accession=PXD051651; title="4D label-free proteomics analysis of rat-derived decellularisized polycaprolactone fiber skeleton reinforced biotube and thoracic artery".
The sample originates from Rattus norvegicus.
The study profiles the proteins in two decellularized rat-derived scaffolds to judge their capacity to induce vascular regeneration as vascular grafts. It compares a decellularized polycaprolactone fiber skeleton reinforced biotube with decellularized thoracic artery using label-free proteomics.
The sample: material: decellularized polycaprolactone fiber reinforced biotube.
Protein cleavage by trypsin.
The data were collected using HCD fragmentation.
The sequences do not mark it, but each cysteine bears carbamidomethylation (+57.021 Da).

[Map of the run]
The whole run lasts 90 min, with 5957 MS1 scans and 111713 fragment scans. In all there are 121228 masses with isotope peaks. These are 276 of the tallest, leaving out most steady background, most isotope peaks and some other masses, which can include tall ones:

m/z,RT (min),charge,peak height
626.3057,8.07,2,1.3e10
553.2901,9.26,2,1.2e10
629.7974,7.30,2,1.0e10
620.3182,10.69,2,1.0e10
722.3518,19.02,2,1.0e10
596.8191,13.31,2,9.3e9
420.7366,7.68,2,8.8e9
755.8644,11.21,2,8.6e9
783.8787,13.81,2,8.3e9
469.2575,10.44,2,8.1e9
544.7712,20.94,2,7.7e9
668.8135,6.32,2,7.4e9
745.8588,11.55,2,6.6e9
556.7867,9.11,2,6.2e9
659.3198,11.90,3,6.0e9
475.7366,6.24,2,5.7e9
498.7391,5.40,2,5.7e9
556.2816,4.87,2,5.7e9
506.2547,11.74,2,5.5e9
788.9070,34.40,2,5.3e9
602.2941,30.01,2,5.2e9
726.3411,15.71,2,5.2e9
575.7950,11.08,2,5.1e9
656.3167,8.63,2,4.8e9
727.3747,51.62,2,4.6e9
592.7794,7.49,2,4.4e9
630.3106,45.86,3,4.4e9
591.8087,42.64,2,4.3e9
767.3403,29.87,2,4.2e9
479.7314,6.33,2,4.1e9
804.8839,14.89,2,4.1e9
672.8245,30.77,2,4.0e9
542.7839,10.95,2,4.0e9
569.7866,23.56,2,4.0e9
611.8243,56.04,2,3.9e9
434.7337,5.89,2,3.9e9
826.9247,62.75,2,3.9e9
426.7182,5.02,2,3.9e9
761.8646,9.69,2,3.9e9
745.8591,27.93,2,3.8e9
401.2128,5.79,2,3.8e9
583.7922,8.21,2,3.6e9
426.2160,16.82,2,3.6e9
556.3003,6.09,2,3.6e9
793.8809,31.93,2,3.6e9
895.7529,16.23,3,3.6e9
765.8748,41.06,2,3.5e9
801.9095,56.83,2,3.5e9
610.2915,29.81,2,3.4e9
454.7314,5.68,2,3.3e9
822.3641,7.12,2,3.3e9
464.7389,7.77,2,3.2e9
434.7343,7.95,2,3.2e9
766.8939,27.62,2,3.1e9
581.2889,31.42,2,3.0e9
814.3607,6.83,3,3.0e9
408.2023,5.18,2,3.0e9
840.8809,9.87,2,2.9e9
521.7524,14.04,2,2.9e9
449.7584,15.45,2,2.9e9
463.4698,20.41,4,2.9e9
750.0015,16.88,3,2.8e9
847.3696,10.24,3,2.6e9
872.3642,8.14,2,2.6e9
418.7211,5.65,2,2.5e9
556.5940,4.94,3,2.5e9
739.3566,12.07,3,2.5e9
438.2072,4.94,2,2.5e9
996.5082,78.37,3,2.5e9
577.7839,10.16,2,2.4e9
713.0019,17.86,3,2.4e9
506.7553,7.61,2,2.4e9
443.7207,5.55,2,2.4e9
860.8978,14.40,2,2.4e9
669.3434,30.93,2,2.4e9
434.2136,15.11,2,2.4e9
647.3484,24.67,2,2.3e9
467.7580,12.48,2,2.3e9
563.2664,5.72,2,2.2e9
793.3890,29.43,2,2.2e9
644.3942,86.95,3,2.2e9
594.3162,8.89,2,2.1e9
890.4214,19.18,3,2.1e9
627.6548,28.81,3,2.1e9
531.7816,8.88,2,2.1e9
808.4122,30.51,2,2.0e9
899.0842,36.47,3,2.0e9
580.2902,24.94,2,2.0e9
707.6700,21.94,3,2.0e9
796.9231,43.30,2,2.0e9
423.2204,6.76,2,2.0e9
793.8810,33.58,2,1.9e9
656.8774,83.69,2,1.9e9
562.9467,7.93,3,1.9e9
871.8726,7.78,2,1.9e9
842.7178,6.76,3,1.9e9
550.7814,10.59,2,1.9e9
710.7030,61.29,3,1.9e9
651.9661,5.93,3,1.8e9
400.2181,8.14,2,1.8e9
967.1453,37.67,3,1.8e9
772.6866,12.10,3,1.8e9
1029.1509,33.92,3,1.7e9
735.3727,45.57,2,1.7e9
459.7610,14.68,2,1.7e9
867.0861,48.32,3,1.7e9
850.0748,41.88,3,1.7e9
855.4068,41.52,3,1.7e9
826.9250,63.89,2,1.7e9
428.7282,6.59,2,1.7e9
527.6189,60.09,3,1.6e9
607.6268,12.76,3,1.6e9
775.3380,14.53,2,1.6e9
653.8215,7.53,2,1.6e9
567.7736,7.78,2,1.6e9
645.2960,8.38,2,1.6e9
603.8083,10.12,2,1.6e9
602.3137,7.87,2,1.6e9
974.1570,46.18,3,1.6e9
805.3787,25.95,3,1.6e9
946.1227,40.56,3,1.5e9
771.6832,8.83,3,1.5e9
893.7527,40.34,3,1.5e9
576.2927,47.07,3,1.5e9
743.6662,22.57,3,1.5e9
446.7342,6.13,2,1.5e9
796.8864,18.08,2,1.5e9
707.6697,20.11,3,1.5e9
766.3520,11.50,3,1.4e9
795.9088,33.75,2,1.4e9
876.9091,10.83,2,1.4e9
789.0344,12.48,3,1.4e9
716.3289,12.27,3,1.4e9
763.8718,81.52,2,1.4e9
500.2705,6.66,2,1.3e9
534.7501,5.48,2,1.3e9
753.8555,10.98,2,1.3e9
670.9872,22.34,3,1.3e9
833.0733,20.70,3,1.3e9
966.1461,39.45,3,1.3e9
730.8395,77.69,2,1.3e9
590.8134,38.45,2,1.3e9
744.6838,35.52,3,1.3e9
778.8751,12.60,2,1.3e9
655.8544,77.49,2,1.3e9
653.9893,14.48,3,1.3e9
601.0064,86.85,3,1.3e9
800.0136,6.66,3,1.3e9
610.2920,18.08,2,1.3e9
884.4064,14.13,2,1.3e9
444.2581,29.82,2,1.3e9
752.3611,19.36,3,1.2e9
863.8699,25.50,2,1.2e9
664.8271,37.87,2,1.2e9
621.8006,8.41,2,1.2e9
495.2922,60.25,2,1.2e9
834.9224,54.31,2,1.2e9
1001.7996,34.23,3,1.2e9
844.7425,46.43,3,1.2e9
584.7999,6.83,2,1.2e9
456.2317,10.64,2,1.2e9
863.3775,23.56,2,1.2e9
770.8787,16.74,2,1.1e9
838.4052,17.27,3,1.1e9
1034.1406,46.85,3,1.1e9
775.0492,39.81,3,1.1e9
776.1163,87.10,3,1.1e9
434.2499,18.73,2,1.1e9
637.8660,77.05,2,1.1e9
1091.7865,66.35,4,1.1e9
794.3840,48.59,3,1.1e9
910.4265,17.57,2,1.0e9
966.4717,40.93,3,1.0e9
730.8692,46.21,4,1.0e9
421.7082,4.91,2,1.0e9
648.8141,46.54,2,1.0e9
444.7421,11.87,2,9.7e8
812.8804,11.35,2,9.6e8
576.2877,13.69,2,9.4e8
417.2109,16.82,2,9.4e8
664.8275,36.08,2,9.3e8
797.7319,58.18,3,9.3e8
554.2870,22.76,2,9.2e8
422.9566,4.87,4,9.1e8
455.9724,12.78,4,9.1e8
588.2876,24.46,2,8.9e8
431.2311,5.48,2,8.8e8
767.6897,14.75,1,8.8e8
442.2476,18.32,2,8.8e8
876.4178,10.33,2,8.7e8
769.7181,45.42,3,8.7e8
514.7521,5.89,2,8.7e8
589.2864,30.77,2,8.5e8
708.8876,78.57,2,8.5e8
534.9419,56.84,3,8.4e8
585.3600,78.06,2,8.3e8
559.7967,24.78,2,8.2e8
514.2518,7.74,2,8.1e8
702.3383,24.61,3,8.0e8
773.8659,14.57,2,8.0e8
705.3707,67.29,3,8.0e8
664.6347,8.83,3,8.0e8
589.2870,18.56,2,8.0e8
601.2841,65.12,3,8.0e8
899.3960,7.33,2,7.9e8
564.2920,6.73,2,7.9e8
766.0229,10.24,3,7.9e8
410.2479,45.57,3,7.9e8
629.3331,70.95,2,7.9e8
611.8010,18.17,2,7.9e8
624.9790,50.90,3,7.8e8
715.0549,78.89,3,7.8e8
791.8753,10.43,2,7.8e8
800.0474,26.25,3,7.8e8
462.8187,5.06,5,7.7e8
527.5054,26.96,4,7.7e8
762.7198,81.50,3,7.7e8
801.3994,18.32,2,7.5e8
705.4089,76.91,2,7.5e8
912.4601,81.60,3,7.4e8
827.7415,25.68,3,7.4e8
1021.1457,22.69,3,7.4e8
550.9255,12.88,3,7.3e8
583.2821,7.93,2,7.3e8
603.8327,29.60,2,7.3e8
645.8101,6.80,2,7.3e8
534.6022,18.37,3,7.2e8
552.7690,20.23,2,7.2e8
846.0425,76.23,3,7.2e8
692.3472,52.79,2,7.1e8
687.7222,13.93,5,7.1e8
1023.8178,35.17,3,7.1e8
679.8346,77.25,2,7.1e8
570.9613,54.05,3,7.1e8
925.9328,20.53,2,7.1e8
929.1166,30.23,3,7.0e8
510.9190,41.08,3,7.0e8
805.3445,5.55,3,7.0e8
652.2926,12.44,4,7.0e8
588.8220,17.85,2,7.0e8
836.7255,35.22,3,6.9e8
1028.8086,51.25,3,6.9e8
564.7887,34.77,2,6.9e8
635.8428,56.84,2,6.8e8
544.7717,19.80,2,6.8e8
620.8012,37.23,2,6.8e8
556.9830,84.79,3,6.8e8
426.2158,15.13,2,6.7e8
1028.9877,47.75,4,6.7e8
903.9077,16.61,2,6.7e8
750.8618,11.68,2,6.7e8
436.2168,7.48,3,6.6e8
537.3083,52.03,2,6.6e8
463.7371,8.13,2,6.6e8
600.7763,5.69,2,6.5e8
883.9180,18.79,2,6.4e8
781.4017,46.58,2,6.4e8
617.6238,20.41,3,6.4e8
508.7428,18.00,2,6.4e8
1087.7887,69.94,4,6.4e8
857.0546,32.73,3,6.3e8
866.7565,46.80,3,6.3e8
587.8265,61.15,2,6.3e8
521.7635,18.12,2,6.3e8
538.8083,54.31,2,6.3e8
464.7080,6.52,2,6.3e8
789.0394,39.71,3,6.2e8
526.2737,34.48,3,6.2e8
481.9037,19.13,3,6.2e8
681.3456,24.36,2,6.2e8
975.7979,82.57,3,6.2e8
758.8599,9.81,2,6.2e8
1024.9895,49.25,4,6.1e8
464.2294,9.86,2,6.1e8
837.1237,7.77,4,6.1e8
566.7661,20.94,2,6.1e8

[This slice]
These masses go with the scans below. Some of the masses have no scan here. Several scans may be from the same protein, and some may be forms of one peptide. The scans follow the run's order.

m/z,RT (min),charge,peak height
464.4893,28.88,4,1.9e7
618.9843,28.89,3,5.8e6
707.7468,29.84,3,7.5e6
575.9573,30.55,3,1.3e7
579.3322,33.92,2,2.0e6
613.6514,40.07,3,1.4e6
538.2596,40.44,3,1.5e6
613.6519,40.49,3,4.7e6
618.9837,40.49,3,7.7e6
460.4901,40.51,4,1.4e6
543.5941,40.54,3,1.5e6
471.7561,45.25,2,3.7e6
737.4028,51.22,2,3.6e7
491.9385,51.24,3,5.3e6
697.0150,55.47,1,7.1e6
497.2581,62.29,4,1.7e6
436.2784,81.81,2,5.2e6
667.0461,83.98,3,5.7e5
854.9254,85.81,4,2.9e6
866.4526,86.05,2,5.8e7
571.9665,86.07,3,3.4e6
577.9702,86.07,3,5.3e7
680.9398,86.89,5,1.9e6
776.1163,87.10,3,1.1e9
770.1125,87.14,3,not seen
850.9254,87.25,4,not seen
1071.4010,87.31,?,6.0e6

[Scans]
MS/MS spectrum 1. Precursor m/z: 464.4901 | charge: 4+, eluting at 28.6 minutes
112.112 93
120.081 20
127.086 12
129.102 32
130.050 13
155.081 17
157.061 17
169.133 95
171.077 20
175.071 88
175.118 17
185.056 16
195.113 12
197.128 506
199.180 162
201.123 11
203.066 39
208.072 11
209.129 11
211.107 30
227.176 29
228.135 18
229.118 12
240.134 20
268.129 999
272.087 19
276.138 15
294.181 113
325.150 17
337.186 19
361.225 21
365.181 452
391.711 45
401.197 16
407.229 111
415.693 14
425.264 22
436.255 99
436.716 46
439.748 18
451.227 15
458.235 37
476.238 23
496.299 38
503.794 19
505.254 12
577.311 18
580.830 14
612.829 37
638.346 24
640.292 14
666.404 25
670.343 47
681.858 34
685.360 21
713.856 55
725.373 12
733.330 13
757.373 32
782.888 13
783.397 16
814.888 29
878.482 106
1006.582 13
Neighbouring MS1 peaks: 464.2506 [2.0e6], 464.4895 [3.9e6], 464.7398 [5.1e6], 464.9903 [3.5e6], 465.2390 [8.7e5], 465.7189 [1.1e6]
Interpretation: LIDSSDAM[+15.9949]KPDGIAHIR (99%)
Source protein: Collagen alpha-3(VI) chain (Col6a3, A0A8I6AHL9)
Assignments:
199.18	a2
878.48	y8
713.86	y13^2
670.34	y12^2
496.30	y4
612.83	y11^2
681.86	y13-64^2
757.37	y14^2
227.18	b2
814.89	y15^2
666.40	y6
638.35	y12-64^2
476.24	y13^3
425.26	y3
503.79	y9^2
577.31	y10^2
439.75	y8^2
175.12	y1
783.40	y15-64^2 M+1
580.83	y11-64^2
1006.58	y9
782.89	y15-64^2
505.25	y14^3
725.37	y14-64^2

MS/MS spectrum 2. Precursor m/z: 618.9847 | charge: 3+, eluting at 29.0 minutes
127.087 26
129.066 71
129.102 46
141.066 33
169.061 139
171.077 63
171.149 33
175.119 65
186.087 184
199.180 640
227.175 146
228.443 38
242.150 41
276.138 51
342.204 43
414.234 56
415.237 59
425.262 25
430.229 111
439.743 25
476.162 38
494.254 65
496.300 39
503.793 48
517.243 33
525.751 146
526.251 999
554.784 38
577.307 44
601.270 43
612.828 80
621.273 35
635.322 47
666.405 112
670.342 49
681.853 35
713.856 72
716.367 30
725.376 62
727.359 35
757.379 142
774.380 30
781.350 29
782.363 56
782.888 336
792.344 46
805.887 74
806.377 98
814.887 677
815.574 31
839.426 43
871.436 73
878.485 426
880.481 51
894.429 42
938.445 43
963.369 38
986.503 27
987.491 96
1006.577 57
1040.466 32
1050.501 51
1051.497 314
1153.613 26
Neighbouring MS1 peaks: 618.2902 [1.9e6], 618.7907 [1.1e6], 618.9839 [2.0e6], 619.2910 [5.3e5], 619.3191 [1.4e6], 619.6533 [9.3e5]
The same neutral mass as scan 1, in a different charge state and at about the same time. The peaks in common include scan 1's y9, y9^2, y10^2, y11^2, y12^2, y13^2, y14^2 and y15^2.
Interpretation: LIDSSDAM[+15.9949]KPDGIAHIR (99%)
Source protein: Collagen alpha-3(VI) chain (Col6a3, A0A8I6AHL9)
Assignments:
814.89	y15^2
199.18	a2
878.49	y8
782.89	y15-64^2
227.18	b2
757.38	y14^2
666.41	y6
806.38	y15-17^2
612.83	y11^2
805.89	y15-18^2
871.44	y16^2
713.86	y13^2
175.12	y1
725.38	y14-64^2
1006.58	y9
276.14	M[+15.9949]K internal
670.34	y12^2
503.79	y9^2
577.31	y10^2
839.43	y16-64^2
342.20	b3
242.15	GIA internal
496.30	y4
1153.61	y10
425.26	y3
439.74	y8^2

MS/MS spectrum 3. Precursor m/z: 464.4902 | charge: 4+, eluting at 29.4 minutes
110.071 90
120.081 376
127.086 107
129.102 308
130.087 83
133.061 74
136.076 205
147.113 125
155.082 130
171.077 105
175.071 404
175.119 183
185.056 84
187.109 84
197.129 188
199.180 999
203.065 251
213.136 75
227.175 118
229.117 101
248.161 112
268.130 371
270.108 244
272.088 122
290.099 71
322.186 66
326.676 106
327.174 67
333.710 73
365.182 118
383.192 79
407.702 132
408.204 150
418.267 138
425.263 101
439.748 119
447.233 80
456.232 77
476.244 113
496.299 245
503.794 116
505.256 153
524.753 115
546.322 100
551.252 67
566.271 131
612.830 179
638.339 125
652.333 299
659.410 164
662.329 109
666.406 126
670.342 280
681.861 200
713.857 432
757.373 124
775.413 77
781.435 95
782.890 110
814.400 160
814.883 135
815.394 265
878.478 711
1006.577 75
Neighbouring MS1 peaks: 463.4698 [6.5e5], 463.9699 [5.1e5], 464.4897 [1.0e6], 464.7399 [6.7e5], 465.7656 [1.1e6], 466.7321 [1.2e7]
Same precursor as scan 1. The peaks in common include that scan's y9^2, y11^2, y12^2, y13^2, y13^3, y14^2, y14^3 and y15^2.
Interpretation: LIDSSDAM[+15.9949]KPDGIAHIR (99%)
Source protein: Collagen alpha-3(VI) chain (Col6a3, A0A8I6AHL9)
Assignments:
199.18	a2
878.48	y8
713.86	y13^2
175.07	SS internal
670.34	y12^2
203.07	DS internal
496.30	y4
270.11	PDG internal
681.86	y13-64^2
175.12	y1
612.83	y11^2
505.26	y14^3
814.88	y15^2
666.41	y6
757.37	y14^2
272.09	DSS-18 internal
439.75	y8^2
227.18	b2
503.79	y9^2
476.24	y13^3
782.89	y15-64^2
425.26	y3
229.12	ID internal
781.44	y7
110.07	imm(H)
185.06	DS-18 internal
447.23	y12^3
383.19	PDGI internal
1006.58	y9
213.14	y3^2
333.71	y6^2
290.10	DSS internal
322.19	IAH internal

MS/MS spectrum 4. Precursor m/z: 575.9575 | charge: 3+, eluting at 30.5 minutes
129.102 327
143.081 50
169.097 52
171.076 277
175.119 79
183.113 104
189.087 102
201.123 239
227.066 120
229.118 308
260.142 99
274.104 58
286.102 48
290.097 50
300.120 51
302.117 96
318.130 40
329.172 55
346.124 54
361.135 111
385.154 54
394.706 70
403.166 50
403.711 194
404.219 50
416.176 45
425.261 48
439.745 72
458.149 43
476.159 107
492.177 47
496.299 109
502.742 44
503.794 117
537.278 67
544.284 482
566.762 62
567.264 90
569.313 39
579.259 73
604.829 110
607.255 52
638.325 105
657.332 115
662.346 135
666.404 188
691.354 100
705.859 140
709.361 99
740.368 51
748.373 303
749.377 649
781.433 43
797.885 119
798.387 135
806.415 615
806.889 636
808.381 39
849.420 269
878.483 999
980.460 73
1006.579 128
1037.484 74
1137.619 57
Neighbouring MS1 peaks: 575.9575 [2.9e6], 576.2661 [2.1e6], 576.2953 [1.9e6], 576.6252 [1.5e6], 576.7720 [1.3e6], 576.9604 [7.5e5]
Compared with scan 1, the neutral mass is about 129.08 Da lighter. Shared peaks include that scan's y1, y3, y4, y6, y8, y8^2, y9 and y9^2.
Interpretation: IDSSDAMKPDGIAHIR (99%)
Source protein: Collagen alpha-3(VI) chain (Col6a3, A0A8I6AHL9)
Assignments:
878.48	y8
749.38	y14^2
806.89	y15^2
229.12	b2
201.12	a2
666.40	y6
705.86	y13^2
798.39	y15-18^2 M+1
662.35	y12^2
1006.58	y9
797.89	y15-18^2
503.79	y9^2
361.14	SSDA internal
604.83	y11^2
496.30	y4
260.14	MK internal
175.12	y1
439.75	y8^2
274.10	SDA internal
1137.62	y10
740.37	y14-18^2
290.10	DSS internal
425.26	y3
781.43	y7
569.31	y10^2

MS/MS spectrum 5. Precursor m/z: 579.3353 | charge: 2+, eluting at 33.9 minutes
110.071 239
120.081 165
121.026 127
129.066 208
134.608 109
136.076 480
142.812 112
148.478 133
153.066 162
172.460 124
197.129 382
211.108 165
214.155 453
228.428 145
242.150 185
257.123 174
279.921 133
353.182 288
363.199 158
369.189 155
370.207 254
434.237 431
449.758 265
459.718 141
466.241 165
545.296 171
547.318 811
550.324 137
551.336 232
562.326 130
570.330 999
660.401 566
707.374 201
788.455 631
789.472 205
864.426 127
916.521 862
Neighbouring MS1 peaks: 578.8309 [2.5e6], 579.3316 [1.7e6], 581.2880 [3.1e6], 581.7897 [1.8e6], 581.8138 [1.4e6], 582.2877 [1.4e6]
Interpretation: QIQQILASTR (99%)
Source protein: Collagen alpha-3(VI) chain (Col6a3, A0A8I6AHL9)
Assignments:
570.33	p-18^2
916.52	y8
547.32	y5
788.46	y7
660.40	y6
214.16	a2
434.24	y4
353.18	b3-17
449.76	y8-18^2
370.21	b3
242.15	b2
257.12	QQ internal
363.20	y3

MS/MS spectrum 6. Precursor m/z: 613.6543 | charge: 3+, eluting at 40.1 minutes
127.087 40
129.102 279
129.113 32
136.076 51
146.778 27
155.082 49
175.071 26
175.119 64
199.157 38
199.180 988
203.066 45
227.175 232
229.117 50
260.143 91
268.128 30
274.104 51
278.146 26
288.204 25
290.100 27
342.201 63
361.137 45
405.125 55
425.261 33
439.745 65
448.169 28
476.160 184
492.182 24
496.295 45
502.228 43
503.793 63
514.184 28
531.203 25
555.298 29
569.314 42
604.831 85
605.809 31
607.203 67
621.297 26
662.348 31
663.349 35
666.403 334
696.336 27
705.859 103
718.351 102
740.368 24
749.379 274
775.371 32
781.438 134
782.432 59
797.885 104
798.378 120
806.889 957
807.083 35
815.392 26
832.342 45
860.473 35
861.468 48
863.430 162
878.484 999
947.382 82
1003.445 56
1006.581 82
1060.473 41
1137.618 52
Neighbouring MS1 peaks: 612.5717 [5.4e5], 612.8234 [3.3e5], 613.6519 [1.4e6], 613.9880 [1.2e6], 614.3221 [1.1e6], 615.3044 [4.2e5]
Against scan 1, this peptide measures about 15.99 Da lighter. The peaks in common include that scan's y1, y3, y4, y6, y8, y8^2, y9 and y9^2. Moved by the same mass, divided by the ion's charge: scan 1's y10^2 to 569.31, y11^2 to 604.83, y12^2 to 662.35, y13^2 to 705.86, y14^2 to 749.38.
Interpretation: LIDSSDAMKPDGIAHIR (99%)
Source protein: Collagen alpha-3(VI) chain (Col6a3, A0A8I6AHL9)
Assignments:
878.48	y8
199.18	a2
806.89	y15^2
666.40	y6
749.38	y14^2
227.18	b2
863.43	y16^2
781.44	y7
798.38	y15-17^2
797.89	y15-18^2
705.86	y13^2
260.14	MK internal
604.83	y11^2
1006.58	y9
439.75	y8^2
175.12	y1
503.79	y9^2
342.20	b3
405.13	DSSD internal
1137.62	y10
274.10	SDA internal
229.12	ID internal
361.14	SSDA internal
496.30	y4
203.07	DS internal
569.31	y10^2
860.47	y8-18
425.26	y3
129.11	imm(R)
662.35	y12^2
290.10	DSS internal
175.07	SS internal
288.20	y2
740.37	y14-18^2

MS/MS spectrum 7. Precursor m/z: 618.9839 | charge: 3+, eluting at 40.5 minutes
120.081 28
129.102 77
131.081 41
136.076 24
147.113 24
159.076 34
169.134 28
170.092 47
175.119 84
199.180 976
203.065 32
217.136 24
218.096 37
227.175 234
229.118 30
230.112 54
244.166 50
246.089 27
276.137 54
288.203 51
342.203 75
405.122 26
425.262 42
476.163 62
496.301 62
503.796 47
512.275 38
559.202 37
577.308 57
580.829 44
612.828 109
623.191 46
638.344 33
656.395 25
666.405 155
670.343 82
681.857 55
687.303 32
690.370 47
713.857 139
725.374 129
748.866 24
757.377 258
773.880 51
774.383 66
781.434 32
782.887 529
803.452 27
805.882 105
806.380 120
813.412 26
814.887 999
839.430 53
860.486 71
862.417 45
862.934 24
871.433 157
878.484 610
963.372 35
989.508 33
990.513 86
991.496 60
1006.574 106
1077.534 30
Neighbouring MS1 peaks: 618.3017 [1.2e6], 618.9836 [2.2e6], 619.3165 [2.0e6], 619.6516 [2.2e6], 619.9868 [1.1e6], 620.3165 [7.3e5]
Same neutral mass as scan 1, at another charge, but 12 min later. The peaks in common include scan 1's y9, y9^2, y10^2, y11^2, y12^2, y13^2, y14^2 and y15^2.
Interpretation: LIDSSDAM[+15.9949]KPDGIAHIR (99%)
Source protein: Collagen alpha-3(VI) chain (Col6a3, A0A8I6AHL9)
Assignments:
814.89	y15^2
199.18	a2
878.48	y8
782.89	y15-64^2
757.38	y14^2
227.18	b2
871.43	y16^2
666.41	y6
713.86	y13^2
725.37	y14-64^2
806.38	y15-17^2
612.83	y11^2
1006.57	y9
805.88	y15-18^2
175.12	y1
670.34	y12^2
342.20	b3
496.30	y4
577.31	y10^2
681.86	y13-64^2
276.14	M[+15.9949]K internal
839.43	y16-64^2
288.20	y2
503.80	y9^2
862.42	y16-18^2
580.83	y11-64^2
425.26	y3
638.34	y12-64^2
781.43	y7
203.07	DS internal
229.12	ID internal
405.12	DSSD internal
748.87	y14-17^2

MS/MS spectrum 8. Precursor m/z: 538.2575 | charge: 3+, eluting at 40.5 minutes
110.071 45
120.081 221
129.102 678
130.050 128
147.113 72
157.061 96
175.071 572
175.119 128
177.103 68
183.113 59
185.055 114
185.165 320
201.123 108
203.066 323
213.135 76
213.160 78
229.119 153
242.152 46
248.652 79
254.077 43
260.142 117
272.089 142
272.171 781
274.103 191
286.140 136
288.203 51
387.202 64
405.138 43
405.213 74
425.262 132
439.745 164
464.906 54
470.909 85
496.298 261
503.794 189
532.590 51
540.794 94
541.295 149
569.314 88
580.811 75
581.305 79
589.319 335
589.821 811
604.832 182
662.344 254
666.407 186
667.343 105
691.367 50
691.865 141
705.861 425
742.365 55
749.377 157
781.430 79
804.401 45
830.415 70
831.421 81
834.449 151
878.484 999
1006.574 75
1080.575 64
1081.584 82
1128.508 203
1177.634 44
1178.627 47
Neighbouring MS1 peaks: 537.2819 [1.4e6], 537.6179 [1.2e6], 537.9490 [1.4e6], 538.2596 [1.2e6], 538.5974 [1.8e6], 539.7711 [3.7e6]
Relative to scan 4, this peptide measures about 113.10 Da lighter. Recurring here: scan 4's y8^2, y9, y9^2, y10^2, y11^2, y12^2, y13^2 and y14^2.
Interpretation: DSSDAMKPDGIAHIR (90%)
Source protein: Collagen alpha-3(VI) chain (Col6a3, A0A8I6AHL9)
Assignments:
878.48	y8
175.07	a2
705.86	y13^2
203.07	b2
496.30	y4
662.34	y12^2
274.10	SDA internal
503.79	y9^2
666.41	y6
604.83	y11^2
439.75	y8^2
749.38	y14^2
272.09	b3-18
286.14	DGI internal
425.26	y3
175.12	y1
260.14	MK internal
185.06	b2-18
569.31	y10^2
470.91	y13^3
248.65	y4^2
781.43	y7
213.14	y3^2
1006.57	y9
288.20	y2
532.59	p-17^3
242.15	GIA internal
110.07	imm(H)

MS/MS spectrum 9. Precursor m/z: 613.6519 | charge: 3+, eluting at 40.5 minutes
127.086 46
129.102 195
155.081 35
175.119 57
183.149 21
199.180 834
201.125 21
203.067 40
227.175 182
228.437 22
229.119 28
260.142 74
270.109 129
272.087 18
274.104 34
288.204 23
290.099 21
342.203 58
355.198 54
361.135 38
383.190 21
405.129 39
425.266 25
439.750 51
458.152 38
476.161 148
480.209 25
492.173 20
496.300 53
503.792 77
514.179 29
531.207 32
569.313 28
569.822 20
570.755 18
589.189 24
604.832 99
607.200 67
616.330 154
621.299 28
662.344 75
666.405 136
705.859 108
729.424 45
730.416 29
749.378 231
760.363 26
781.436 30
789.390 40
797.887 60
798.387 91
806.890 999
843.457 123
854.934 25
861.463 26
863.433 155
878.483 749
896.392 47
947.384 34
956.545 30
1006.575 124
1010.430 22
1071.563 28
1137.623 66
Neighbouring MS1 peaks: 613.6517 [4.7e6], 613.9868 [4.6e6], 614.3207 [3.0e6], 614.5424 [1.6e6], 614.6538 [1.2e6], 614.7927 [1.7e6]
Same precursor as scan 6 and at about the same time. Shared peaks include that scan's y10, y10^2, y11^2, y12^2, y13^2, y14^2, y15^2 and y16^2.
Interpretation: LIDSSDAMKPDGIAHIR (99%)
Source protein: Collagen alpha-3(VI) chain (Col6a3, A0A8I6AHL9)
Assignments:
806.89	y15^2
199.18	a2
878.48	y8
749.38	y14^2
227.18	b2
863.43	y16^2
666.41	y6
270.11	PDG internal
1006.58	y9
705.86	y13^2
604.83	y11^2
798.39	y15-18^2 M+1
503.79	y9^2
662.34	y12^2
260.14	MK internal
1137.62	y10
797.89	y15-18^2
342.20	b3
175.12	y1
496.30	y4
439.75	y8^2
203.07	DS internal
405.13	DSSD internal
361.14	SSDA internal
274.10	SDA internal
781.44	y7
569.31	y10^2
229.12	ID internal
861.46	y8-17
425.27	y3
288.20	y2
290.10	DSS internal
383.19	PDGI internal
201.13	ID-28 internal
272.09	DSS-18 internal

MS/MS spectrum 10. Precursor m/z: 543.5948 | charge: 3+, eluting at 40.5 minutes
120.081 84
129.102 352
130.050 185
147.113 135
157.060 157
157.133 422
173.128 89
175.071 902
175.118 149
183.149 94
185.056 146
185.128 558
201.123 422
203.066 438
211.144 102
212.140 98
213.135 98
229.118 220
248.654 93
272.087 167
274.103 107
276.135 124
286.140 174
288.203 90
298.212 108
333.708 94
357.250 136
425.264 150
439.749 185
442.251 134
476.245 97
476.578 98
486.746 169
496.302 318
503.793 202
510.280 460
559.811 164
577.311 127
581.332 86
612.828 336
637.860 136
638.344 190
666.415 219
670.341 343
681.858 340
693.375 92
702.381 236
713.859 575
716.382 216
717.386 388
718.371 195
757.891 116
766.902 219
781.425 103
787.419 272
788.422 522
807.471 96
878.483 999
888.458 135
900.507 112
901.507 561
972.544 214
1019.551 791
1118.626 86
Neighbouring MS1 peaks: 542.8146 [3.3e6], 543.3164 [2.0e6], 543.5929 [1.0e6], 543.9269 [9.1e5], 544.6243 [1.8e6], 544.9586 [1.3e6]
Against scan 8, this peptide measures about 16.01 Da heavier. Shared peaks include scan 8's y3^2, y4, y4^2, y6, y7, y8, y8^2 and y9^2. Shifted by that mass, divided by the ion's charge: that scan's y10^2 to 577.31, y11^2 to 612.83, y12^2 to 670.34, y13^2 to 713.86, y13^3 to 476.25.
Interpretation: DSSDAM[+15.9949]KPDGIAHIR (99%)
Source protein: Collagen alpha-3(VI) chain (Col6a3, A0A8I6AHL9)
Assignments:
878.48	y8
175.07	a2
713.86	y13^2
203.07	b2
670.34	y12^2
681.86	y13-64^2
612.83	y11^2
496.30	y4
666.42	y6
503.79	y9^2
638.34	y12-64^2
439.75	y8^2
286.14	DGI internal
272.09	b3-18
425.26	y3
175.12	y1
185.06	b2-18
577.31	y10^2
274.10	SDA internal
781.43	y7
213.14	y3^2
476.58	y13^3 M+1
476.25	y13^3
333.71	y6^2
248.65	y4^2
288.20	y2

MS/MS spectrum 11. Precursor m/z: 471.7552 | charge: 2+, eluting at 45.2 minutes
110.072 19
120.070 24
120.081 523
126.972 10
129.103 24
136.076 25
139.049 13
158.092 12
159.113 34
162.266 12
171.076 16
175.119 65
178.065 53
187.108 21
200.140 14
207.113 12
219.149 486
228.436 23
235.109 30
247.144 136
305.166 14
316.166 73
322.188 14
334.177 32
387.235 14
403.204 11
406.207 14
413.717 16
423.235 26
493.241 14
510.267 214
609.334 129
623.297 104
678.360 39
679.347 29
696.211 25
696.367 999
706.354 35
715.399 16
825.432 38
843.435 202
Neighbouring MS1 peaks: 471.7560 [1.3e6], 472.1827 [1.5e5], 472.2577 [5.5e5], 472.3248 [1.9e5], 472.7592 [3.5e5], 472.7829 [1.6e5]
Interpretation: VFSVSTFR (99%)
Source protein: Collagen alpha-3(VI) chain (Col6a3, A0A8I6AHL9)
Assignments:
696.37	y6
120.08	imm(F)
219.15	a2
510.27	y4
843.44	y7
247.14	b2
609.33	y5
316.17	b3-18
175.12	y1
678.36	y6-18
825.43	y7-18
159.11	SV-28 internal
334.18	b3
235.11	FS internal
679.35	y6-17
423.24	y3
187.11	SV internal
322.19	y2
406.21	y3-17
493.24	y4-17
158.09	y1-17
207.11	FS-28 internal

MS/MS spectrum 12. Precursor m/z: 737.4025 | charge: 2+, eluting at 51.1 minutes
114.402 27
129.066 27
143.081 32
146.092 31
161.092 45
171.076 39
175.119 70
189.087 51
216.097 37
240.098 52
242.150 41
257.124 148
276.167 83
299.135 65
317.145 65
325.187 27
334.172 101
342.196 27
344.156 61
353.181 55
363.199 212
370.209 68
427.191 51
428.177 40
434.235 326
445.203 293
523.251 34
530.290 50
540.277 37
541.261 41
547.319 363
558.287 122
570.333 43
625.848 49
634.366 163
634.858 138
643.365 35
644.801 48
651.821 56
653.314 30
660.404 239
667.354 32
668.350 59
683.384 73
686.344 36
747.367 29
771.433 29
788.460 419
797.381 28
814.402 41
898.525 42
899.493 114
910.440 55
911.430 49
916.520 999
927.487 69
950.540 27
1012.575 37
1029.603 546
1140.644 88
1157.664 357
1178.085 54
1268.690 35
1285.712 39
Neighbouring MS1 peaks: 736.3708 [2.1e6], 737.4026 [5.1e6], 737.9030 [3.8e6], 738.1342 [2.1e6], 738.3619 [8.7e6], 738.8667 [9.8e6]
Against scan 5, the neutral mass is about 316.13 Da heavier. The peaks in common include scan 5's y3, y4, y5, y6, y7 and y8. Moved by the same mass: that scan's b2 to 558.29 (b5 here), b3 to 686.34 (b6 here).
Interpretation: TSQQIQQILASTR (99%)
Source protein: Collagen alpha-3(VI) chain (Col6a3, A0A8I6AHL9)
Assignments:
916.52	y8
1029.60	y9
788.46	y7
547.32	y5
1157.66	y10
434.24	y4
445.20	b4
660.40	y6
363.20	y3
257.12	QQ internal
558.29	b5
899.49	y8-17
1140.64	y10-17
276.17	y2
175.12	y1
927.49	b8
370.21	QQI internal
317.15	b3
299.14	b3-18
344.16	SQQ internal
427.19	b4-18
189.09	b2
530.29	y5-17
161.09	a2
570.33	y10-18^2
541.26	b5-17
814.40	b7
242.15	QI internal
428.18	b4-17
171.08	b2-18
1285.71	y11
540.28	b5-18
1012.58	y9-17
216.10	SQ internal
686.34	b6
1268.69	y11-17
643.37	y11^2
771.43	y7-17
797.38	b7-17

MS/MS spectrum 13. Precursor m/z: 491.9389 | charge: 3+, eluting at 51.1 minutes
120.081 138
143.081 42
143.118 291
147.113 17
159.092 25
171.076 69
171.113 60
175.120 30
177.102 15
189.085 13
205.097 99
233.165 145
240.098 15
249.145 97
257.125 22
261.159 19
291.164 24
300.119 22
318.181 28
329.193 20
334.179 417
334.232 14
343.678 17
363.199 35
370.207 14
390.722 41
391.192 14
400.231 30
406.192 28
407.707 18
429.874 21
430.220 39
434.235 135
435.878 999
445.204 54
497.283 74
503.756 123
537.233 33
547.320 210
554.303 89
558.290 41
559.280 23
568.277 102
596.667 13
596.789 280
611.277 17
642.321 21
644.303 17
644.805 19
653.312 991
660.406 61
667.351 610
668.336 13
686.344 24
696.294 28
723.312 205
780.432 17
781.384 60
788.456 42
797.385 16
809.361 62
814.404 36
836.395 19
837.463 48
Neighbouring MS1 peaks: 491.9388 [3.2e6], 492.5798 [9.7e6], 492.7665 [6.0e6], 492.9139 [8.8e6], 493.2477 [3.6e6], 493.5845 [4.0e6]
The same neutral mass as scan 12, at another charge and at about the same time. The peaks in common include that scan's b6, b7, y1, y3, y4, y5, y6 and y7.
Interpretation: TSQQIQQILASTR (90%)
Source protein: Collagen alpha-3(VI) chain (Col6a3, A0A8I6AHL9)
Assignments:
547.32	y5
434.24	y4
171.08	b2-18
660.41	y6
445.20	b4
788.46	y7
558.29	b5
814.40	b7
363.20	y3
175.12	y1
686.34	b6
300.12	b3-17
797.39	b7-17
668.34	b6-18
189.09	b2

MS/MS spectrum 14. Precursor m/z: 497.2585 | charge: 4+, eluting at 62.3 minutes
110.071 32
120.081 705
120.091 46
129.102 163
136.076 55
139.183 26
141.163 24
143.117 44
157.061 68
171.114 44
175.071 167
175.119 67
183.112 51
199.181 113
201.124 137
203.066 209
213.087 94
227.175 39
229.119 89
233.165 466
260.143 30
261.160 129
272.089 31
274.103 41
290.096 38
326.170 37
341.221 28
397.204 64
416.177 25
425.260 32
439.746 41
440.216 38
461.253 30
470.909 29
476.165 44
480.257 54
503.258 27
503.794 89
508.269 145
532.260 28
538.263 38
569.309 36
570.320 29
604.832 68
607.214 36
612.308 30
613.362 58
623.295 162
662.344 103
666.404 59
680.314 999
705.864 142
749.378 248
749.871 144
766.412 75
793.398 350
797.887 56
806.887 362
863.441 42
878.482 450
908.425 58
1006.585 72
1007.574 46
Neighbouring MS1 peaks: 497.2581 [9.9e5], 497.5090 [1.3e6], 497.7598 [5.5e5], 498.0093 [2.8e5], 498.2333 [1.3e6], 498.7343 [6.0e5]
Relative to scan 6, the neutral mass is about 147.06 Da heavier. The peaks in common include scan 6's y9^2, y10^2, y11^2, y12^2, y13^2, y14^2, y15^2 and y16^2.
Interpretation: FLIDSSDAMKPDGIAHIR (99%)
Source protein: Collagen alpha-3(VI) chain (Col6a3, A0A8I6AHL9)
Assignments:
680.31	b13-18^2
120.08	imm(F)
233.17	a2
878.48	y8
806.89	y15^2
749.38	y14^2
203.07	DS internal
175.07	SS internal
705.86	y13^2
201.12	ID-28 internal
261.16	b2
199.18	LI-28 internal
662.34	y12^2
213.09	PD internal
503.79	y9^2
229.12	ID internal
1006.59	y9
604.83	y11^2
157.06	SS-18 internal
175.12	y1
666.40	y6
797.89	y15-18^2
171.11	GI internal
143.12	GI-28 internal
863.44	y16^2
439.75	y8^2
274.10	SDA internal
227.18	LI internal
538.26	y15^3
290.10	DSS internal
569.31	y10^2
425.26	y3
110.07	imm(H)
272.09	DSS-18 internal
260.14	MK internal
470.91	y13^3

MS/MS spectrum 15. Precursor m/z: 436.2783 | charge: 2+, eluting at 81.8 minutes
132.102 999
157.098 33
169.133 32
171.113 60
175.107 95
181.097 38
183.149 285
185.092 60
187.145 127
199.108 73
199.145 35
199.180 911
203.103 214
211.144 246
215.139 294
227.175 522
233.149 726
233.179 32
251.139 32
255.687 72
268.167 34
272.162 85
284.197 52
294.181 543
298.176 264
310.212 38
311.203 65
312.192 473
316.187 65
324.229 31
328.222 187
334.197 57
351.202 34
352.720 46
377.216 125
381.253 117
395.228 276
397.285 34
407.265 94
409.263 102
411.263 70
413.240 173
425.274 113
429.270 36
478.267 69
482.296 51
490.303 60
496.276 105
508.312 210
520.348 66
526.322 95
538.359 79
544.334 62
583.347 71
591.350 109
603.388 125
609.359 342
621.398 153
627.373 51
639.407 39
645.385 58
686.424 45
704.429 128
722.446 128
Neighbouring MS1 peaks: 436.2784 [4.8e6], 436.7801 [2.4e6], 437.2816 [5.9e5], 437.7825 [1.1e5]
Interpretation: LLTPITTL (99%)
Source protein: Collagen alpha-3(VI) chain (Col6a3, A0A8I6AHL9)
Assignments:
132.10	y1
199.18	a2
233.15	y2
294.18	LTP-18 internal
227.18	b2
312.19	LTP internal
215.14	y2-18
183.15	PI-28 internal
211.14	PI internal
203.10	TT internal
328.22	b3
413.24	TPIT internal
621.40	b6-18
722.45	b7-18
425.27	b4
175.11	TT-28 internal
526.32	y5-18
407.27	b4-18
538.36	b5
199.11	TP internal
520.35	b5-18
316.19	y3-18
544.33	y5
185.09	TT-18 internal
171.11	TP-28 internal
645.39	y6
334.20	y3
627.37	y6-18
639.41	b6
181.10	TP-18 internal
310.21	b3-18
429.27	y4-18

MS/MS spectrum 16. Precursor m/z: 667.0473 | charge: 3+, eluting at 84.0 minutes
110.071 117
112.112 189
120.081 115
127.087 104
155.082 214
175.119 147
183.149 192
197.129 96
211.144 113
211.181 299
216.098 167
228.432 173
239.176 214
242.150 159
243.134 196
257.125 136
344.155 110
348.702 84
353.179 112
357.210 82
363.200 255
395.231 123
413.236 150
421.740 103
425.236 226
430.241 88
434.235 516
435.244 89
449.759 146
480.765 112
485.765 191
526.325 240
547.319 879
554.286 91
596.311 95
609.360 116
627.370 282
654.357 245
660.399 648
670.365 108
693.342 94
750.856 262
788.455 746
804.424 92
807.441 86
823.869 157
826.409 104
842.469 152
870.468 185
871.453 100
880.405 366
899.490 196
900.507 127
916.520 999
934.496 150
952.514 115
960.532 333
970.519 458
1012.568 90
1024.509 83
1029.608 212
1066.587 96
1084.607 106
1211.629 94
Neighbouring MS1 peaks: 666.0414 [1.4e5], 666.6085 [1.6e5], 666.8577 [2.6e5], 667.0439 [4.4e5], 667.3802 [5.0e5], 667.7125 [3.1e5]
Compared with scan 13, the neutral mass is about 525.33 Da heavier. The peaks in common include that scan's y1, y3, y4, y5, y6 and y7. Moved by the same mass: scan 13's b4 to 970.52 (b9 here).
Interpretation: PITTLTSQQIQQILASTR (99%)
Source protein: Collagen alpha-3(VI) chain (Col6a3, A0A8I6AHL9)
Assignments:
916.52	y8
547.32	y5
788.46	y7
660.40	y6
434.24	y4
970.52	b9
627.37	b6
363.20	y3
526.33	b5
1029.61	y9
899.49	y8-17
183.15	a2
216.10	SQ internal
242.15	QI internal
842.47	b8
413.24	b4
175.12	y1
449.76	y8-18^2
257.13	QQ internal
395.23	b4-18
609.36	b6-18
952.51	b9-18
211.14	b2
344.16	SQQ internal
1066.59	b10-17
1012.57	y9-17

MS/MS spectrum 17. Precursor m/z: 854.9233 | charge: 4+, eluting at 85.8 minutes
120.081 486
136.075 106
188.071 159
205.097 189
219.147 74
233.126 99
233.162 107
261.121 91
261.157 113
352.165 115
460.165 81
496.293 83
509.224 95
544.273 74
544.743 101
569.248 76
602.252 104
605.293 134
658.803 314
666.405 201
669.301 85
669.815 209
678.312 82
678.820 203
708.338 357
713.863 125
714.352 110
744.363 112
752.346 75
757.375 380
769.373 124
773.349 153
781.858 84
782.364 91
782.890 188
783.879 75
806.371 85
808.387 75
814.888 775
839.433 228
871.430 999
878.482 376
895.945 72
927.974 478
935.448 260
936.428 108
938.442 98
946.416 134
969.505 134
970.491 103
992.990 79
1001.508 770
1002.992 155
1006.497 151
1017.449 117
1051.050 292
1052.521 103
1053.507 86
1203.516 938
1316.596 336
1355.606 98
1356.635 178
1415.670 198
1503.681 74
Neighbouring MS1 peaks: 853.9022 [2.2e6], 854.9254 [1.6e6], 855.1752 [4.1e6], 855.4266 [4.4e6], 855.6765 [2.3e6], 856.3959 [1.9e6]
Compared with scan 2, this peptide measures about 1561.73 Da heavier. The peaks in common include that scan's y4, y6, y8, y13^2, y14^2, y15^2 and y16^2.
Interpretation: YPPSVAESDAADIVFLIDSSDAM[+15.9949]KPDGIAHIR (80%); PYPSVAESDAADIVFLIDSSDAM[+15.9949]KPDGIAHIR (20%)
Source protein: Collagen alpha-3(VI) chain (Col6a3, A0A8I6AHL9), if the peptide is right
Assignments, assuming the first:
871.43	y16^2
1203.52	b12
814.89	y15^2
1001.51	y18^2
120.08	imm(F)
927.97	y17^2
757.38	y14^2
878.48	y8
1316.60	b13
1051.05	y19^2
839.43	y16-64^2
666.41	y6
1415.67	b14
782.89	y15-64^2
969.51	y18-64^2
946.42	b9
713.86	y13^2
1017.45	b10
261.16	FL internal
744.36	b7
233.16	FL-28 internal
136.08	imm(Y)
233.13	a2
261.12	b2
806.37	y15-17^2
496.29	y4
992.99	y18-17^2
544.27	b5

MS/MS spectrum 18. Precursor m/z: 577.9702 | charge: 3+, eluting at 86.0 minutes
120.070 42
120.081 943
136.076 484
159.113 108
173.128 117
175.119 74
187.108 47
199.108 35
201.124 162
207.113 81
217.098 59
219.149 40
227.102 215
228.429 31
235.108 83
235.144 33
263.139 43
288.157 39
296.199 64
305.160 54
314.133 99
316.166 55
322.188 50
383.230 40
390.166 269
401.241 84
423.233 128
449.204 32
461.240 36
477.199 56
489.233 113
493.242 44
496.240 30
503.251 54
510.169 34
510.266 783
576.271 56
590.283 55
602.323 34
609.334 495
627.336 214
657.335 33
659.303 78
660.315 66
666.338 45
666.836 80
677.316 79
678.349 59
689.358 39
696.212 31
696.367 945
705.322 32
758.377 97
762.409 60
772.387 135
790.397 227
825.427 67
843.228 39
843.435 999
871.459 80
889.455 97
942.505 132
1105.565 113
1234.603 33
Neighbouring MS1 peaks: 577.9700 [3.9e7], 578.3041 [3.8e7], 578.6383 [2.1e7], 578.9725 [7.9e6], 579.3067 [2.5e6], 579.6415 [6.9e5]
Relative to scan 11, this peptide measures about 789.39 Da heavier. The peaks in common include scan 11's y1, y2, y3, y4, y5, y6 and y7.
Interpretation: ISLSPEYVFSVSTFR (99%)
Source protein: Collagen alpha-3(VI) chain (Col6a3, A0A8I6AHL9)
Assignments:
843.44	y7
696.37	y6
120.08	imm(F)
510.27	y4
609.33	y5
136.08	imm(Y)
390.17	PEY internal
790.40	b7
227.10	PE internal
627.34	b6
201.12	b2
772.39	b7-18
942.51	y8
423.23	y3
173.13	a2
1105.57	y9
489.23	PEYV internal
159.11	SV-28 internal
314.13	SPE internal
889.46	b8
401.24	b4
235.11	FS internal
207.11	FS-28 internal
871.46	b8-18
175.12	y1
825.43	y7-18
296.20	b3-18
678.35	y6-18
217.10	FS-18 internal
477.20	SPEY internal
305.16	y2-17
322.19	y2
187.11	SV internal
666.34	y11^2
493.24	y4-17
263.14	YV internal
383.23	b4-18
288.16	SLS internal
199.11	PE-28 internal
1234.60	y10
235.14	YV-28 internal
657.34	y11-18^2

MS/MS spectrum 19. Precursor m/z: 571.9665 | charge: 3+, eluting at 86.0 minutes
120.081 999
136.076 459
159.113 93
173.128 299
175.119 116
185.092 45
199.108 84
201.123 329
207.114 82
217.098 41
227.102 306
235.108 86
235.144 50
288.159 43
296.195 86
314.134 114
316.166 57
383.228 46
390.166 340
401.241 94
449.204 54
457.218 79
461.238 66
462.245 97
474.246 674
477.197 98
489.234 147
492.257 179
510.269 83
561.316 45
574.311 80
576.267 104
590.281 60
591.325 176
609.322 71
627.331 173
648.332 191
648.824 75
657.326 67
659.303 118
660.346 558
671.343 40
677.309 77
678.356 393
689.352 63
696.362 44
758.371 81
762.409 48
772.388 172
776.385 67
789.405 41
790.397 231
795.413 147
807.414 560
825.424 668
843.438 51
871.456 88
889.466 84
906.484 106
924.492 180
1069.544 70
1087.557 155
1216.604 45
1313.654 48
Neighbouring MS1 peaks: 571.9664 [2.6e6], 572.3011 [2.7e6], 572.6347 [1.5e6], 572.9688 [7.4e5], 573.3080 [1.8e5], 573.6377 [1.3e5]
Interpretation: no reliable match

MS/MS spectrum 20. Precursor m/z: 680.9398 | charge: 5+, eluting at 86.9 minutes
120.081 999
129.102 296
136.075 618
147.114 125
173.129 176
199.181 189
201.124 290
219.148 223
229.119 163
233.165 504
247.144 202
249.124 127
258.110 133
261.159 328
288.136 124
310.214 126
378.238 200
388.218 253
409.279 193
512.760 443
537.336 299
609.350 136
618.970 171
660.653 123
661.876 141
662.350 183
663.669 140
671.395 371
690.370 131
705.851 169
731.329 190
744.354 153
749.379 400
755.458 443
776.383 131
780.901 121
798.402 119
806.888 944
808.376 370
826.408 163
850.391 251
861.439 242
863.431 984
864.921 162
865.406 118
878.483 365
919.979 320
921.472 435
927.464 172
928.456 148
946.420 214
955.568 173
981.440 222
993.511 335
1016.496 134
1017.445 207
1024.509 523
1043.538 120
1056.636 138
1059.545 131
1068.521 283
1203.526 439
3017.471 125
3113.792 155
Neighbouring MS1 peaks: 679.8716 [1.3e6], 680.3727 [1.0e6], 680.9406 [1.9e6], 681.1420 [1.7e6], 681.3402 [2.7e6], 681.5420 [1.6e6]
Against scan 14, the neutral mass is about 1414.66 Da heavier. Recurring here: scan 14's y8, y12^2, y13^2, y14^2, y15^2 and y16^2.
Interpretation: YPPSVAESDAADIVFLIDSSDAMKPDGIAHIR (90%)
Source protein: Collagen alpha-3(VI) chain (Col6a3, A0A8I6AHL9)
Assignments:
120.08	imm(F)
863.43	y16^2
806.89	y15^2
136.08	imm(Y)
1203.53	b12
749.38	y14^2
878.48	y8
993.51	y18^2
919.98	y17^2
946.42	b9
1017.45	b10
662.35	y12^2
705.85	y13^2
744.35	b7
258.11	DAA internal

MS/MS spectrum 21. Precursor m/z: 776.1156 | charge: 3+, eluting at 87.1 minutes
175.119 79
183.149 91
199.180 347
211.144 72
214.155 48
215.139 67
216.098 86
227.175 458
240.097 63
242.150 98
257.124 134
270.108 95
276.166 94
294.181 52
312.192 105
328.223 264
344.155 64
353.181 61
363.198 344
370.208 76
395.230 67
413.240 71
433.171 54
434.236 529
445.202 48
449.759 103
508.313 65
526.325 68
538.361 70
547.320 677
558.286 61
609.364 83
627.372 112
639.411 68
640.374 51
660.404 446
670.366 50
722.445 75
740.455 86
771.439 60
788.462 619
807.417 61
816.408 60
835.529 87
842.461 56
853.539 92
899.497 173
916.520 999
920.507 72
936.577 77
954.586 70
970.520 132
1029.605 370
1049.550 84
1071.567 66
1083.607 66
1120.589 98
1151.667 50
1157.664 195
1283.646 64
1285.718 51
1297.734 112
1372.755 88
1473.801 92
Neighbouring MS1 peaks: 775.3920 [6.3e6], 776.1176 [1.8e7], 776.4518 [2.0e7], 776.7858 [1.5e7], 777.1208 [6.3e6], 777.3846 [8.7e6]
Against scan 16, the neutral mass is about 327.20 Da heavier. Shared peaks include scan 16's y1, y3, y4, y5, y6, y7, y8 and y9. Moved by the same mass: that scan's b2 to 538.36 (b5 here), b4 to 740.46 (b7 here), b5 to 853.54 (b8 here), b6 to 954.59 (b9 here), b9 to 1297.73 (b12 here).
Interpretation: LLTPITTLTSQQIQQILASTR (99%)
Source protein: Collagen alpha-3(VI) chain (Col6a3, A0A8I6AHL9)
Assignments:
916.52	y8
547.32	y5
788.46	y7
434.24	y4
227.18	b2
660.40	y6
1029.61	y9
199.18	a2
363.20	y3
328.22	b3
1157.66	y10
899.50	y8-17
257.12	QQ internal
1297.73	b12
627.37	PITTLT internal
312.19	LTP internal
449.76	y8-18^2
242.15	QI internal
276.17	y2
853.54	b8
1473.80	y13
183.15	PI-28 internal
1372.76	y12
835.53	b8-18
216.10	SQ internal
740.46	b7
175.12	y1
936.58	b9-18
370.21	QQI internal
722.45	b7-18
211.14	PI internal
413.24	TPIT internal
538.36	b5
954.59	b9
526.33	PITTL internal
639.41	b6
215.14	LT internal
344.16	SQQ internal
771.44	y7-17
294.18	LTP-18 internal
1285.72	y11
1151.67	b11-18
214.16	QI-28 internal
445.20	TSQQ internal

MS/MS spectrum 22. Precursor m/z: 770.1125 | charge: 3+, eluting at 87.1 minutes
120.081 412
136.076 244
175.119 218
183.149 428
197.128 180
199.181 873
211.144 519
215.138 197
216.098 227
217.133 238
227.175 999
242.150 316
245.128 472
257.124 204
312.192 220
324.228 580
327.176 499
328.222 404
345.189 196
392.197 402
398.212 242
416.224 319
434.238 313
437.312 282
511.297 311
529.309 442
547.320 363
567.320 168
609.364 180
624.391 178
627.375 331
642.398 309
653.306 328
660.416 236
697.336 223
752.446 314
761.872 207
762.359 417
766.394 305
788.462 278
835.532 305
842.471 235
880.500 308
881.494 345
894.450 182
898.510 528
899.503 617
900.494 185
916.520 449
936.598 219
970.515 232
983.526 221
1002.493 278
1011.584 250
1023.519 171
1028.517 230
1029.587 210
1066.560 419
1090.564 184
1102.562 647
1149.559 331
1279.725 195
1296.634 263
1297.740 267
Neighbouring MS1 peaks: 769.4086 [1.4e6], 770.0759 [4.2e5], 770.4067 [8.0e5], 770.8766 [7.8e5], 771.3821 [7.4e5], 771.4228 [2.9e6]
Interpretation: not identified

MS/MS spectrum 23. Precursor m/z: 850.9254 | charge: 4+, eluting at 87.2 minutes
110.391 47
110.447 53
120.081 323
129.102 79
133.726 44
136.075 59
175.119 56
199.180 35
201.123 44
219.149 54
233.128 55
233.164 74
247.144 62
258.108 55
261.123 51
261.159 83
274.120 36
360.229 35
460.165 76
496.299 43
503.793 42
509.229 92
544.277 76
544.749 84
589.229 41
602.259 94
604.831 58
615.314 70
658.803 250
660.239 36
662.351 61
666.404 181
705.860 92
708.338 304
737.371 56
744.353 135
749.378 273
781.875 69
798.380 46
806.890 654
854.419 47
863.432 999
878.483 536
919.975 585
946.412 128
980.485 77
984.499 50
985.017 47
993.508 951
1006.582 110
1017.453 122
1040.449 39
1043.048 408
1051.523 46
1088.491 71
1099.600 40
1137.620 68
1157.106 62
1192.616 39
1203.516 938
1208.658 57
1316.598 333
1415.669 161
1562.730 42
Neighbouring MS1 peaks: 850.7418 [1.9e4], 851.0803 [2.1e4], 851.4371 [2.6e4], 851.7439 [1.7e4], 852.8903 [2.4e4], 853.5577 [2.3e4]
Relative to scan 14, the neutral mass is about 1414.67 Da heavier. The peaks in common include scan 14's y9, y9^2, y11^2, y12^2, y13^2, y14^2, y15^2 and y16^2.
Interpretation: PYPSVAESDAADIVFLIDSSDAMKPDGIAHIR (70%)
Assignments:
863.43	y16^2
993.51	y18^2
1203.52	b12
806.89	y15^2
919.98	y17^2
878.48	y8
1043.05	y19^2
1316.60	b13
120.08	imm(F)
749.38	y14^2
666.40	y6
1415.67	b14
744.35	b7
946.41	b9
1017.45	b10
1006.58	y9
705.86	y13^2
261.16	FL internal
544.28	b5
233.16	FL-28 internal
1088.49	b11
615.31	b6
1137.62	y10
1157.11	y21^2
247.14	VF internal
662.35	y12^2
136.08	imm(Y)
604.83	y11^2
1208.66	y11
175.12	y1
233.13	a2
258.11	DAA internal
219.15	VF-28 internal
261.12	b2
984.50	y18-18^2
854.42	y16-18^2
798.38	y15-17^2
496.30	y4
1562.73	b15
503.79	y9^2
1192.62	y22^2
360.23	IVF internal

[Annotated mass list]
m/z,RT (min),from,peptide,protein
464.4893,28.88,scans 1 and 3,LIDSSDAM[+15.9949]KPDGIAHIR,Col6a3
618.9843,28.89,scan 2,LIDSSDAM[+15.9949]KPDGIAHIR,Col6a3
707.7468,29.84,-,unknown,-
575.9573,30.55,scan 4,IDSSDAMKPDGIAHIR,Col6a3
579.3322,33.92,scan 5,QIQQILASTR,Col6a3
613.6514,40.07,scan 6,LIDSSDAMKPDGIAHIR,Col6a3
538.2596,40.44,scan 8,DSSDAMKPDGIAHIR,Col6a3
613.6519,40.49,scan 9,LIDSSDAMKPDGIAHIR,Col6a3
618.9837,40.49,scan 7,LIDSSDAM[+15.9949]KPDGIAHIR,Col6a3
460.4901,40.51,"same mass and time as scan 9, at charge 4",LIDSSDAMKPDGIAHIR,Col6a3
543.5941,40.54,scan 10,DSSDAM[+15.9949]KPDGIAHIR,Col6a3
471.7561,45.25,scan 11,VFSVSTFR,Col6a3
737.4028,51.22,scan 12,TSQQIQQILASTR,Col6a3
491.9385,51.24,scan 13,TSQQIQQILASTR,Col6a3
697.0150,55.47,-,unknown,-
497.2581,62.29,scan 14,FLIDSSDAMKPDGIAHIR,Col6a3
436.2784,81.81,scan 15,LLTPITTL,Col6a3
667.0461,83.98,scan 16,PITTLTSQQIQQILASTR,Col6a3
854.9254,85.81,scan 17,YPPSVAESDAADIVFLIDSSDAM[+15.9949]KPDGIAHIR (uncertain),"Col6a3, if the peptide is right"
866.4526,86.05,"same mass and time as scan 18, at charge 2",ISLSPEYVFSVSTFR,Col6a3
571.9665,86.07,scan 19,unknown,-
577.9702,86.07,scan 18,ISLSPEYVFSVSTFR,Col6a3
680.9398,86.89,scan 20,YPPSVAESDAADIVFLIDSSDAMKPDGIAHIR,Col6a3
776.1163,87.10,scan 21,LLTPITTLTSQQIQQILASTR,Col6a3
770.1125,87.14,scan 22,unknown,-
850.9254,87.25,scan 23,PYPSVAESDAADIVFLIDSSDAMKPDGIAHIR (uncertain),-
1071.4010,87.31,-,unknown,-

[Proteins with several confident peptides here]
- Scans 1, 2, 3, 4, 5, 6, 7, 8, 9, 10, 11, 12, 13, 14, 15, 16, 18, 20 and 21: 12 peptides of Collagen alpha-3(VI) chain (Col6a3, A0A8I6AHL9). These scans cover residues 1379-1393 and 1402-1454 of its 3316 residues. Scan 17 may belong here too.